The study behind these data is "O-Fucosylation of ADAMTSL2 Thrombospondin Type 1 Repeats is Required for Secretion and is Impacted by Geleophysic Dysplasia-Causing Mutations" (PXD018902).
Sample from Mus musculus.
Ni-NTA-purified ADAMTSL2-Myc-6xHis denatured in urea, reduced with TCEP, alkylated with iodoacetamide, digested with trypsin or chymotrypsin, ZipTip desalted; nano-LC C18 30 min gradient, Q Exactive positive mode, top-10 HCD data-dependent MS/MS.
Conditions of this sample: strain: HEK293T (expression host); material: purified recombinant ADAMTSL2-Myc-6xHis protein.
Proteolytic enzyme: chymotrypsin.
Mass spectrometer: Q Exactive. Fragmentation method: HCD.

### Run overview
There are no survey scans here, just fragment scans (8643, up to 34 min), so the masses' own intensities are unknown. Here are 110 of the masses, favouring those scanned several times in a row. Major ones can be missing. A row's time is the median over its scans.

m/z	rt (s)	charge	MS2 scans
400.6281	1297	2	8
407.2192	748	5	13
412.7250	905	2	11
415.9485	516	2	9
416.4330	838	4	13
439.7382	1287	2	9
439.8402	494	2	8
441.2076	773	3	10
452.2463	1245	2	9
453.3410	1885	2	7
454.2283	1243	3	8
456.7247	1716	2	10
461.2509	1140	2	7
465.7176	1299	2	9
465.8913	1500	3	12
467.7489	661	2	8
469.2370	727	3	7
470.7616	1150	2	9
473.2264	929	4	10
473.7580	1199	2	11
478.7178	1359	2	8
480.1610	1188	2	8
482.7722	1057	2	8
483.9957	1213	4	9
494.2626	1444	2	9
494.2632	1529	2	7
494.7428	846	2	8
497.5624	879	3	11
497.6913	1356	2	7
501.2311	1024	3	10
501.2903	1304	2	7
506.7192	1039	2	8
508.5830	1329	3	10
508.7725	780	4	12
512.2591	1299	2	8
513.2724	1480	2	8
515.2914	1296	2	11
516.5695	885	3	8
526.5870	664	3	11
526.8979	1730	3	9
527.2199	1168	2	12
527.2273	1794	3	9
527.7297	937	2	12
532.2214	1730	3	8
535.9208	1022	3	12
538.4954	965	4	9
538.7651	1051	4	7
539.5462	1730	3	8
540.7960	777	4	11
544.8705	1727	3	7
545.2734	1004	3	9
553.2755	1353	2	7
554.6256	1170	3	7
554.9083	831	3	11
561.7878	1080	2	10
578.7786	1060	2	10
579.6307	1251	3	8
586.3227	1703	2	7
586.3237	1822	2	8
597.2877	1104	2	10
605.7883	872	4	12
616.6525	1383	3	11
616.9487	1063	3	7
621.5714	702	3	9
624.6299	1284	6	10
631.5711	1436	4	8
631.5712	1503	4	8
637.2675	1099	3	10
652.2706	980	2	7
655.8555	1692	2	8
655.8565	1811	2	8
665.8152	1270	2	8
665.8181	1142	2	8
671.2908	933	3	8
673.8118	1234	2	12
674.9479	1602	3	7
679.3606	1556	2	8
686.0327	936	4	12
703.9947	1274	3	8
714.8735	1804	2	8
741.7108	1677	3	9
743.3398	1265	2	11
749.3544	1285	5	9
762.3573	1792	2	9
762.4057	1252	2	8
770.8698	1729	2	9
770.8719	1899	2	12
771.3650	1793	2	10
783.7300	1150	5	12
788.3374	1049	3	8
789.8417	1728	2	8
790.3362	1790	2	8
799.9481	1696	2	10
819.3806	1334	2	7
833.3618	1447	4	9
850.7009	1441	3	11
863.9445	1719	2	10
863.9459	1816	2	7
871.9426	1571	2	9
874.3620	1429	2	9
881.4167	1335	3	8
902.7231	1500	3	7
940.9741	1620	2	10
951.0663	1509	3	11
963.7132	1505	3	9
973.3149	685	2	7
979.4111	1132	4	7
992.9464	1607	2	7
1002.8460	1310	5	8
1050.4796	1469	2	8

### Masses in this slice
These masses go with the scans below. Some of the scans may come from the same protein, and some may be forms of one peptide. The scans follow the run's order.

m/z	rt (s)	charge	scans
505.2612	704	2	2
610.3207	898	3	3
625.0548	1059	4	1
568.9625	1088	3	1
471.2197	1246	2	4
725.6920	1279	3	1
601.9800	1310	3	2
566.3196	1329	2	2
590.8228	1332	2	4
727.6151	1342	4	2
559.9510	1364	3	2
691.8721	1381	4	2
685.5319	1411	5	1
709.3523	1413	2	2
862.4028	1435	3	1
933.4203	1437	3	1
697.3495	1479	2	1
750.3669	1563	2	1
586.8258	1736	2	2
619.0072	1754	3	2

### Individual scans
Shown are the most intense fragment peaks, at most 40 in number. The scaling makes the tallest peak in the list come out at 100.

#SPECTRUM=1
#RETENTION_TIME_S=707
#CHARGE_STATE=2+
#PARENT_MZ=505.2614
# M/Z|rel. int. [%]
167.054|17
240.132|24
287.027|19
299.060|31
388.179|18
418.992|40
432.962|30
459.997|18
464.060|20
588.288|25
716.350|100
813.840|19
ID: RC[Carbamidomethyl]ASIQKF
Match confidence: low, 60%
Alternative assignments: none of these (low, 40%)
Peak assignments: 388.179 [b3], 588.288 [b5], 716.350 [b6]

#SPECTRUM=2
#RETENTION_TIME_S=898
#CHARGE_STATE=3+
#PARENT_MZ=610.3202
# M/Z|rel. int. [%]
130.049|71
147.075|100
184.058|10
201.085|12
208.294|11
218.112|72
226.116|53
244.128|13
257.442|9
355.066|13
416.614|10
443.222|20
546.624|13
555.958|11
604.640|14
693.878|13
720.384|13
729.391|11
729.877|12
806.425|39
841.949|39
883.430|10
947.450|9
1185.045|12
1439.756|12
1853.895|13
ID: EPVEKALRDAKMDKAQ
Match confidence: low, 60%
Alternative assignments: none of these (low, 40%)
Peak assignments: 130.049 [y1-17], 147.075 [y1], 201.085 [y2-17], 218.112 [y2], 244.128 [int(DK)], 443.222 [y4-18], 604.640 [precursor-17^3], 806.425 [b14^2], 841.949 [b15^2]

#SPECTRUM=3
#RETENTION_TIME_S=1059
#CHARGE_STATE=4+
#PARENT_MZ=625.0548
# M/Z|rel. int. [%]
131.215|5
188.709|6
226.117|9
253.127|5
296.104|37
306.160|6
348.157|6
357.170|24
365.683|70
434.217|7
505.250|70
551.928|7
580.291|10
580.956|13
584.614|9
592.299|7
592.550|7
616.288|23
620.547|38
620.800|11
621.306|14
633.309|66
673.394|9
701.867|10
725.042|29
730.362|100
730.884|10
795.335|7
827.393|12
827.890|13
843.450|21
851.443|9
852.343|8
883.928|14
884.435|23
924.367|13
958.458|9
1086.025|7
ID: LTQGNPTGSSPAAQGFPRPAGGRSW
Match confidence: low, 50%
Alternative assignments: none of these (low, 50%)
Peak assignments: 226.117 [int(PAG)], 253.127 [y4^2], 357.170 [y7-17^2], 365.683 [y7^2], 505.250 [y4], 616.288 [y6-17], 620.800 [precursor-17^4], 633.309 [y6], 730.362 [y7], 884.435 [b18^2]

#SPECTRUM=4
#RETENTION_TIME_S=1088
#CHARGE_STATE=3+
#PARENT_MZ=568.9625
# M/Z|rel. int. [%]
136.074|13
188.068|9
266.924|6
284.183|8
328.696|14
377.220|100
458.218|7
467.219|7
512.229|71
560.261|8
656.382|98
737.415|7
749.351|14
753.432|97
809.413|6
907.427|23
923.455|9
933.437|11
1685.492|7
ID: ARKDYDTTPPVVRW via the M+1 peak
Match confidence: low, 60%
Alternative assignments: none of these (low, 40%)
Peak assignments: 136.074 [immonium Y], 328.696 [y5^2], 377.220 [y6^2], 467.219 [b8-18^2], 656.382 [y5], 749.351 [b6], 753.432 [y6], 933.437 [b8-18]

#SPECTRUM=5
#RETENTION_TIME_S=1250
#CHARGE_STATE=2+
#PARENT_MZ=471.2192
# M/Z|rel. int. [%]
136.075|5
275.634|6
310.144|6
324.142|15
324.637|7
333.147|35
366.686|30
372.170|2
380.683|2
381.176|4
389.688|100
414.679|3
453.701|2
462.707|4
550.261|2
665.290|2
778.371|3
ID: M[Oxidation]NINASIY
Match confidence: very low, 25%
Alternative assignments: none of these (moderate, 75%)
Peak assignments: 136.075 [immonium Y], 462.707 [precursor-17^2], 550.261 [y5-17]

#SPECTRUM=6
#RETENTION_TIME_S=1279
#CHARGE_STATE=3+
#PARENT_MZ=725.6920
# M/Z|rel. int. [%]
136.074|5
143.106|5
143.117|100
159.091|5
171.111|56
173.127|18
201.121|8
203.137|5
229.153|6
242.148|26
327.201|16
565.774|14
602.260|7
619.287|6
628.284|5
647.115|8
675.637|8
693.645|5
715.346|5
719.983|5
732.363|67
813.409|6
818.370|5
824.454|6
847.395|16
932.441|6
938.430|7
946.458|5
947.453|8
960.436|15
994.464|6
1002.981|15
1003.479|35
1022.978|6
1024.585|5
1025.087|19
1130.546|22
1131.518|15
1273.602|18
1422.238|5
ID: AVAATDC[Carbamidomethyl]IAKEVVDPTKC[Carbamidomethyl]NL
Match confidence: high, 90%
Peak assignments: 143.117 [a2], 171.111 [b2], 242.148 [b3], 327.201 [int(PTK)], 565.774 [b11^2], 715.346 [y6-17], 732.363 [y6], 847.395 [y7], 946.458 [y8], 994.464 [y18-17^2], 1002.981 [y18^2], 1130.546 [b11]

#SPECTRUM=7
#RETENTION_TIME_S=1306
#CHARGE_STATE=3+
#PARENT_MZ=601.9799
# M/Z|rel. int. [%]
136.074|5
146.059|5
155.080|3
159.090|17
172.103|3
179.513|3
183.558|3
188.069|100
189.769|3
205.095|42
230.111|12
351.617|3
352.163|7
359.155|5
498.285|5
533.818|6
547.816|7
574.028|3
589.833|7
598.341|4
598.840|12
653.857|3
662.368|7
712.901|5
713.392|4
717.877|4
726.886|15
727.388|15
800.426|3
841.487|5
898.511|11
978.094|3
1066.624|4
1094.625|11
ID: SKVREQLGPVTQEFW
Match confidence: very high, 99%
Peak assignments: 155.080 [int(GP)], 159.090 [immonium W], 205.095 [y1], 230.111 [int(TQ)], 352.163 [y2], 359.155 [int(TQE)], 498.285 [b9^2], 547.816 [b10^2], 589.833 [b11-17^2], 598.341 [b11^2], 653.857 [b12-17^2], 662.368 [b12^2], 717.877 [b13-18^2], 726.886 [b13^2], 727.388 [b13^2 13C], 800.426 [b14^2], 841.487 [b7], 898.511 [b8], 1066.624 [a10], 1094.625 [b10]

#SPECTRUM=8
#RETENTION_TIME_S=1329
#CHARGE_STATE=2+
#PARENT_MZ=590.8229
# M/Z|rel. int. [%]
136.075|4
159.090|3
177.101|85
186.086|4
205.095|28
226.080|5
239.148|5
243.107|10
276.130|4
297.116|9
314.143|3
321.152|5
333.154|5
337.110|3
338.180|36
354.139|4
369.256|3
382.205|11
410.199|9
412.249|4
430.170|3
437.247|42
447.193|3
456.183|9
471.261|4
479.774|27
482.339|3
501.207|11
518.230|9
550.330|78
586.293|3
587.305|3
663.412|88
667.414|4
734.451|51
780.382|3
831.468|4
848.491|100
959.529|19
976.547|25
ID: GFQNALIVRY
Match confidence: high, 95%
Peak assignments: 136.075 [immonium Y], 177.101 [a2], 186.086 [int(NA)], 205.095 [b2], 243.107 [int(QN)], 276.130 [int(FQ)], 314.143 [int(QNA)], 321.152 [y2-17], 333.154 [b3], 338.180 [y2], 369.256 [int(IVR)], 412.249 [int(NALI)], 430.170 [b4-17], 437.247 [y3], 447.193 [b4], 482.339 [int(LIVR)], 501.207 [b5-17], 518.230 [b5], 550.330 [y4], 663.412 [y5], 734.451 [y6], 831.468 [y7-17], 848.491 [y7], 959.529 [y8-17], 976.547 [y8]

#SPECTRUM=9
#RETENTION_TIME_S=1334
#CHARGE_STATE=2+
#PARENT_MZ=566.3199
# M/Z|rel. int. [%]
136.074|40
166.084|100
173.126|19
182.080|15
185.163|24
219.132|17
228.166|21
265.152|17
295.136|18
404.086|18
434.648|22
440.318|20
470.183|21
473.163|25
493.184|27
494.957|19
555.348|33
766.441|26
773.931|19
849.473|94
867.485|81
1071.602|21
ID: VKVLDPNTVF
Match confidence: very high, 99%
Peak assignments: 166.084 [y1], 228.166 [b2], 265.152 [y2], 440.318 [b4], 555.348 [b5], 766.441 [b7], 849.473 [b8-18], 867.485 [b8]

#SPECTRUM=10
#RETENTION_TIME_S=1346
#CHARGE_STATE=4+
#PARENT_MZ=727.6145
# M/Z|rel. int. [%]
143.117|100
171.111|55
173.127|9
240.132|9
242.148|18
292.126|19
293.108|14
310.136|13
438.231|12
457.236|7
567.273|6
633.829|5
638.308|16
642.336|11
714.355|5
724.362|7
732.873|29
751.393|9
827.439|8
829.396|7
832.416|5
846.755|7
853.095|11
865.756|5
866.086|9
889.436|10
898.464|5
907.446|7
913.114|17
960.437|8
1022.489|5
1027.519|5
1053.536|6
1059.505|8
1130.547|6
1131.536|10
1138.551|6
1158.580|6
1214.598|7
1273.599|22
Against scan 6, this peptide measures about 732.37 Da heavier. The peaks in common include scan 6's b2, b3 and b11.
ID: AVAATDC[Carbamidomethyl]IAKEVVDPTKC[Carbamidomethyl]NLLAEKQY
Match confidence: very high, 99%
Peak assignments: 143.117 [a2], 171.111 [b2], 242.148 [b3], 292.126 [y2-18], 293.108 [y2-17], 310.136 [y2], 438.231 [y3], 457.236 [int(AEKQ)], 567.273 [y4], 633.829 [y10^2], 638.308 [y5], 714.355 [int(PTKC[Carbamidomethyl]NL)], 724.362 [y12-17^2], 732.873 [y12^2], 751.393 [y6], 865.756 [y22^3], 866.086 [y22^3 13C], 889.436 [y23^3], 913.114 [y24^3], 1022.489 [b19^2], 1053.536 [y18^2], 1130.547 [b11], 1138.551 [y9]

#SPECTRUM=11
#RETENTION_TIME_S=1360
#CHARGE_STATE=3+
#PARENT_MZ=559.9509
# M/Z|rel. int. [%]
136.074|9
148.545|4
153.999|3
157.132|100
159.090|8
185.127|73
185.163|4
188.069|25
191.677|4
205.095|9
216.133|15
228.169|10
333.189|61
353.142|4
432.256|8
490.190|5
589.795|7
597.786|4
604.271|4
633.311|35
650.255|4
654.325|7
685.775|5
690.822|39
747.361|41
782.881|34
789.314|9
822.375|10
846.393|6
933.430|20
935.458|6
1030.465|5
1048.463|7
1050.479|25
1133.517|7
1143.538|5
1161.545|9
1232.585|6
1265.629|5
ID: IAIDSKDLC[Carbamidomethyl]ETVKW
Match confidence: very high, 99%
Peak assignments: 157.132 [a2], 159.090 [immonium W], 185.127 [b2], 205.095 [y1], 216.133 [int(SK)], 228.169 [int(VK)], 333.189 [y2], 432.256 [y3], 490.190 [int(C[Carbamidomethyl]ETV)], 589.795 [y9^2], 633.311 [y10^2], 690.822 [y11^2], 747.361 [y12^2], 782.881 [y13^2], 822.375 [y6], 935.458 [y7], 1050.479 [y8], 1161.545 [y9-17]

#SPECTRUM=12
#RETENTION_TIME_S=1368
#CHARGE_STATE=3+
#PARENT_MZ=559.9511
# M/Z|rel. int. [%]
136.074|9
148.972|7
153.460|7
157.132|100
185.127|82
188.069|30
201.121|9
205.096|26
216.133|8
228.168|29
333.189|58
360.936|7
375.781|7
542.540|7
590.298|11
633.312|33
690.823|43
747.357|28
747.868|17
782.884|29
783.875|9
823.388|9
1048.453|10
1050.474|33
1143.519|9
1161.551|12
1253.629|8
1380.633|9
Same precursor as scan 11 and at about the same time. Shared peaks include that scan's b2, y1, y2, y8, y10^2, y11^2, y12^2 and y13^2.
ID: IAIDSKDLC[Carbamidomethyl]ETVKW
Match confidence: very high, 99%
Peak assignments: 157.132 [a2], 185.127 [b2], 201.121 [int(TV)], 205.096 [y1], 216.133 [int(SK)], 228.168 [int(VK)], 333.189 [y2], 633.312 [y10^2], 690.823 [y11^2], 747.357 [y12^2], 782.884 [y13^2], 1050.474 [y8], 1161.551 [y9-17], 1380.633 [y11]

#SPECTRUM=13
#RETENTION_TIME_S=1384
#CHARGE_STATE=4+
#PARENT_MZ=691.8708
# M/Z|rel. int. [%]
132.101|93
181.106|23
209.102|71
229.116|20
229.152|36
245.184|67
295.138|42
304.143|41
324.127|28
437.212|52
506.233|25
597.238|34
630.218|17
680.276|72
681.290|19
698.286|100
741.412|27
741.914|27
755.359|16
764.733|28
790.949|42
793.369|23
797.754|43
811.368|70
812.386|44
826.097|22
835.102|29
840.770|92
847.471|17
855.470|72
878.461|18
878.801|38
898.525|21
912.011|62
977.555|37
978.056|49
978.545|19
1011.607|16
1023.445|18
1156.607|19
ID: HADIC[Carbamidomethyl]TLPDTEKQIKKQTALVELL
Match confidence: very high, 99%
Peak assignments: 132.101 [y1], 181.106 [a2], 209.102 [b2], 229.116 [int(DI)], 245.184 [y2], 324.127 [b3], 437.212 [b4], 597.238 [b5], 680.276 [b6-18], 698.286 [b6], 764.733 [b20^3], 797.754 [b21^3], 811.368 [b7], 840.770 [b22^3], 878.461 [b23^3], 878.801 [b23^3 13C], 977.555 [y17^2], 978.056 [y17^2 13C], 1023.445 [b9]

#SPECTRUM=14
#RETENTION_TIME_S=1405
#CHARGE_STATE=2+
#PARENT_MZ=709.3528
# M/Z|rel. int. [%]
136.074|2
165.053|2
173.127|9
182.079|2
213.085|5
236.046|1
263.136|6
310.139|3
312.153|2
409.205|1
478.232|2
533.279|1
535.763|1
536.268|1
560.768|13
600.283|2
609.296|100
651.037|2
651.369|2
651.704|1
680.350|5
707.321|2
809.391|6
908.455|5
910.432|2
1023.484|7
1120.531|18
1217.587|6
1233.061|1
ID: SLPPDVEFNRPF
Match confidence: very high, 99%
Peak assignments: 173.127 [a2], 213.085 [int(PD)], 263.136 [y2], 310.139 [int(PPD)], 312.153 [int(PDV)], 409.205 [int(PPDV)], 533.279 [y4], 560.768 [y9^2], 600.283 [y10-18^2], 609.296 [y10^2], 680.350 [y5], 809.391 [y6], 908.455 [y7], 1023.484 [y8], 1120.531 [y9], 1217.587 [y10]

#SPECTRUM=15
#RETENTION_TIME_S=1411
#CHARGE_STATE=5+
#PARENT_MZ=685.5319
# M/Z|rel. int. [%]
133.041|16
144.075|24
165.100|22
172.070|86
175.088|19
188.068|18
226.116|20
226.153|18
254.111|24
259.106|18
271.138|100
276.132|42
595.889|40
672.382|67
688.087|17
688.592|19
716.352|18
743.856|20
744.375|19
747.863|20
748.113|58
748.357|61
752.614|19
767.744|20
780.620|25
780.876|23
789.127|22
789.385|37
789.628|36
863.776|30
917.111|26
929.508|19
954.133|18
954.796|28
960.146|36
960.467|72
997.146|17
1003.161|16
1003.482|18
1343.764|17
ID: NGVFQEC[Carbamidomethyl]C[Carbamidomethyl]QAEDKGAC[Carbamidomethyl]LLPKIETMREKVL
Match confidence: high, 90%
Peak assignments: 133.041 [immonium C(cam)], 144.075 [a2], 172.070 [b2], 254.111 [b3-17], 271.138 [b3], 672.382 [y11^2], 767.744 [y20^3], 863.776 [y22^3], 917.111 [y23^3], 929.508 [y16^2], 1343.764 [y11]

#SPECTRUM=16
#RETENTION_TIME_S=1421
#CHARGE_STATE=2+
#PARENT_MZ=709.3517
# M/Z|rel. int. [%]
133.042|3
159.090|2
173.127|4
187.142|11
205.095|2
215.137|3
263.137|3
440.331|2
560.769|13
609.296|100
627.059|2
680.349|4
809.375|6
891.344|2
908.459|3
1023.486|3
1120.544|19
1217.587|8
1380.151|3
The same precursor as scan 14 and at about the same time. Shared peaks include that scan's y5, y6, y7, y8, y9, y9^2, y10 and y10^2.
ID: SLPPDVEFNRPF
Match confidence: very high, 99%
Peak assignments: 173.127 [a2], 263.137 [y2], 560.769 [y9^2], 609.296 [y10^2], 680.349 [y5], 809.375 [y6], 908.459 [y7], 1023.486 [y8], 1120.544 [y9], 1217.587 [y10]

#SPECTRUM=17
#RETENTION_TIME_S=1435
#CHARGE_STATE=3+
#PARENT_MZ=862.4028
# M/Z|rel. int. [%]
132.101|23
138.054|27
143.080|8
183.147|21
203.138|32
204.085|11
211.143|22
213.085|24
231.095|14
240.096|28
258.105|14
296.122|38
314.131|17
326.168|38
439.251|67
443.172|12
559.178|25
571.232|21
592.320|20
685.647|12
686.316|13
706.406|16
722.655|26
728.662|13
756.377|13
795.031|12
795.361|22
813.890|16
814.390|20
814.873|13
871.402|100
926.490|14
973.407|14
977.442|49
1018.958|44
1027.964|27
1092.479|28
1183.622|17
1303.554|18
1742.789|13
ID: IPLDPVAGYKEPAC[Carbamidomethyl]DDPDTEQAAL
Match confidence: very high, 98%
Peak assignments: 132.101 [y1], 143.080 [int(AA)], 183.147 [a2], 203.138 [y2], 211.143 [b2], 213.085 [int(DP)], 231.095 [int(TE)], 240.096 [int(EQ-18)], 258.105 [int(EQ)], 296.122 [int(PDT-18)], 314.131 [int(PDT)], 326.168 [int(PLD)], 439.251 [b4], 443.172 [int(PDTE)], 559.178 [int(PAC[Carbamidomethyl]DD)], 571.232 [int(PDTEQ)], 592.320 [b11^2], 706.406 [b7], 756.377 [b14^2], 813.890 [b15^2], 814.390 [b15^2 13C], 871.402 [b16^2], 926.490 [b9], 977.442 [b18^2], 1018.958 [b19-18^2], 1027.964 [b19^2], 1092.479 [b20^2], 1183.622 [b11]

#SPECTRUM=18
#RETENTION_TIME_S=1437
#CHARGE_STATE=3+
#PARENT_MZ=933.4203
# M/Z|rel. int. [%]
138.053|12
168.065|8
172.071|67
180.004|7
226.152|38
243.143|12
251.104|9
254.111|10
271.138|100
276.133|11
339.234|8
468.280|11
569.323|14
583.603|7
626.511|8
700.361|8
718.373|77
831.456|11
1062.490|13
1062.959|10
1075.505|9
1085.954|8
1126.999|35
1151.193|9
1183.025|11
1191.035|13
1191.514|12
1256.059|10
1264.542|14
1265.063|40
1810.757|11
Relative to scan 15, the neutral mass is about 625.38 Da lighter. The peaks in common include scan 15's b2 and b3. Shifted by that mass: that scan's y11 to 718.373 (y6 here).
ID: NGVFQEC[Carbamidomethyl]C[Carbamidomethyl]QAEDKGAC[Carbamidomethyl]LLPKIETM
Match confidence: high, 90%
Peak assignments: 172.071 [b2], 226.152 [int(PK)], 243.143 [a3], 251.104 [y2], 254.111 [b3-17], 271.138 [b3], 276.133 [int(FQ)], 339.234 [int(LPK)], 468.280 [int(PKIE)], 569.323 [int(PKIET)], 700.361 [y6-18], 718.373 [y6], 831.456 [y7], 1062.490 [y18^2], 1126.999 [y19^2], 1191.035 [y20^2], 1256.059 [y21-17^2], 1264.542 [y21^2]

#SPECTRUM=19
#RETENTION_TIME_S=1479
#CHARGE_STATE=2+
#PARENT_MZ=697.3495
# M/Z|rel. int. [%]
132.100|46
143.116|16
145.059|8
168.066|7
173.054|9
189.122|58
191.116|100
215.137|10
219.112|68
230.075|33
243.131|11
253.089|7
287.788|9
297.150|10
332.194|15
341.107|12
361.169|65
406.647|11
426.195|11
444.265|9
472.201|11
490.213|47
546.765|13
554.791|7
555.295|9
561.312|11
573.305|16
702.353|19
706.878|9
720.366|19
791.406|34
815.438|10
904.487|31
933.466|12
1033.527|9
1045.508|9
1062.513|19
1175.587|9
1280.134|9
ID: AFLEKMALEN[Deamidated]GGL
Match confidence: high, 95%
Peak assignments: 132.100 [y1], 145.059 [int(N[Deamidated]G-28)], 173.054 [int(N[Deamidated]G)], 189.122 [y2], 191.116 [a2], 215.137 [int(LE-28)], 219.112 [b2], 230.075 [int(N[Deamidated]GG)], 243.131 [int(LE)], 332.194 [b3], 361.169 [y4], 472.201 [y5-18], 490.213 [y5], 702.353 [b6-18], 720.366 [b6], 791.406 [b7], 904.487 [b8], 933.466 [y9], 1033.527 [b9], 1062.513 [y10], 1175.587 [y11]

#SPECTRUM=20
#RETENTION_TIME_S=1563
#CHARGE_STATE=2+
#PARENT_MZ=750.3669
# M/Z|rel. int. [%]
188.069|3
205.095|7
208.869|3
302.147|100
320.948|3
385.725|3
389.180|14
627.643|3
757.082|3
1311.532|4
ID: IVEGQDAEVGLSPW
Match confidence: low, 60%
Alternative assignments: none of these (low, 40%)
Peak assignments: 205.095 [y1], 302.147 [y2], 389.180 [y3]

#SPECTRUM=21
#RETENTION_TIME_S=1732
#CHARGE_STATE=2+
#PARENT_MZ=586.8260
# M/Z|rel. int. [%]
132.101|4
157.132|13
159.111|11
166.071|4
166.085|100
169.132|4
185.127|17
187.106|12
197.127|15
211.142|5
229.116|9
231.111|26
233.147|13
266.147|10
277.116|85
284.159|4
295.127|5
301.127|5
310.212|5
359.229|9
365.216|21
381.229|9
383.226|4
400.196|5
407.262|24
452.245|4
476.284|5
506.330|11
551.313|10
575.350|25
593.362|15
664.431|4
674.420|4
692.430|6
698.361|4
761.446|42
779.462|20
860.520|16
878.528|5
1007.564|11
ID: VPLPVSVSVEF
Match confidence: high, 95%
Peak assignments: 159.111 [int(VS-28)], 166.085 [y1], 169.132 [a2], 187.106 [int(VS)], 197.127 [b2], 211.142 [int(PL)], 229.116 [int(VE)], 266.147 [int(PVS-18)], 277.116 [y2-18], 284.159 [int(PVS)], 295.127 [y2], 310.212 [b3], 383.226 [int(PVSV)], 407.262 [b4], 506.330 [b5], 575.350 [b6-18], 593.362 [b6], 664.431 [a7], 674.420 [b7-18], 692.430 [b7], 761.446 [b8-18], 779.462 [b8], 860.520 [b9-18], 878.528 [b9], 1007.564 [b10]

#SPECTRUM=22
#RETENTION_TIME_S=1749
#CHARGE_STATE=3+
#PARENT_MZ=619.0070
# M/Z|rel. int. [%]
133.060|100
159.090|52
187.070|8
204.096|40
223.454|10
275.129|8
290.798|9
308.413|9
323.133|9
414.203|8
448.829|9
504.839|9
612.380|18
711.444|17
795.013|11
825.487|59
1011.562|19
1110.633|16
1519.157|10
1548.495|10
ID: ARVTALVNWVQQTLAAN
Match confidence: high, 90%
Peak assignments: 133.060 [y1], 159.090 [immonium W], 187.070 [y2-17], 204.096 [y2], 275.129 [y3], 612.380 [b6], 711.444 [b7], 825.487 [b8], 1011.562 [b9], 1110.633 [b10]

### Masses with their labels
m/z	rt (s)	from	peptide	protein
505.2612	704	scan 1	RC[Carbamidomethyl]ASIQKF (uncertain)	ALB of Bos taurus, a contaminant, if the peptide is right
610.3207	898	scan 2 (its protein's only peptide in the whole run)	EPVEKALRDAKMDKAQ (uncertain)	Hspa1a (or a close relative), if the peptide is right (rests on one peptide)
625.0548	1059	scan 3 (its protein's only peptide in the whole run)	LTQGNPTGSSPAAQGFPRPAGGRSW (uncertain)	Ptprn, if the peptide is right (rests on one peptide)
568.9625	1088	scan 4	ARKDYDTTPPVVRW via the M+1 peak (uncertain)	C3 of Bos taurus, a contaminant, if the peptide is right
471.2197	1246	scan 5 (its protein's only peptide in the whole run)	M[Oxidation]NINASIY (only a guess)	Satb1, if the peptide is right (rests on one peptide)
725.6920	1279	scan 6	AVAATDC[Carbamidomethyl]IAKEVVDPTKC[Carbamidomethyl]NL	AHSG of Bos taurus, a contaminant
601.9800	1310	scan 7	SKVREQLGPVTQEFW	APOA1 of Bos taurus, a contaminant
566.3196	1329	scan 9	VKVLDPNTVF	SERPINA1 of Bos taurus, a contaminant
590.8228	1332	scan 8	GFQNALIVRY	ALB of Bos taurus, a contaminant
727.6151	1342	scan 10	AVAATDC[Carbamidomethyl]IAKEVVDPTKC[Carbamidomethyl]NLLAEKQY	AHSG of Bos taurus, a contaminant
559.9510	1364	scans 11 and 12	IAIDSKDLC[Carbamidomethyl]ETVKW	C3 of Bos taurus, a contaminant
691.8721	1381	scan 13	HADIC[Carbamidomethyl]TLPDTEKQIKKQTALVELL	ALB of Bos taurus, a contaminant
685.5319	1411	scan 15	NGVFQEC[Carbamidomethyl]C[Carbamidomethyl]QAEDKGAC[Carbamidomethyl]LLPKIETMREKVL	ALB of Bos taurus, a contaminant
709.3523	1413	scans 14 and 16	SLPPDVEFNRPF	SERPINA1 of Bos taurus, a contaminant
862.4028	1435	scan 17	IPLDPVAGYKEPAC[Carbamidomethyl]DDPDTEQAAL	AHSG of Bos taurus, a contaminant
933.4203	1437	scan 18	NGVFQEC[Carbamidomethyl]C[Carbamidomethyl]QAEDKGAC[Carbamidomethyl]LLPKIETM	ALB of Bos taurus, a contaminant
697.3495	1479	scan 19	AFLEKMALEN[Deamidated]GGL	ITIH4 of Bos taurus, a contaminant
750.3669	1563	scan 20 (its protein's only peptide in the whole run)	IVEGQDAEVGLSPW (uncertain)	F2 of Bos taurus, a contaminant, if the peptide is right (rests on one peptide)
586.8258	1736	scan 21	VPLPVSVSVEF	AHSG of Bos taurus, a contaminant
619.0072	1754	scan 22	ARVTALVNWVQQTLAAN	Chymotrypsinogen A (P00766) of Bos taurus, a contaminant

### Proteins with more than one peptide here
- Scans 6, 10, 17 and 21: 4 peptides of Alpha-2-HS-glycoprotein (AHSG, P12763, Bos taurus), a common contaminant. These scans cover residues 19-42 and 191-227 of its 359 residues.
- Scans 8, 13, 15 and 18: 4 peptides of Albumin (ALB, P02769, Bos taurus), a common contaminant. These scans cover residues 185-213, 425-434 and 533-556 of its 607 residues. Scan 1 may belong here too.
- Scans 9, 14 and 16: 2 peptides of Alpha-1-antiproteinase (SERPINA1, P34955, Bos taurus), a common contaminant. These scans cover residues 195-204 and 381-392 of its 416 residues.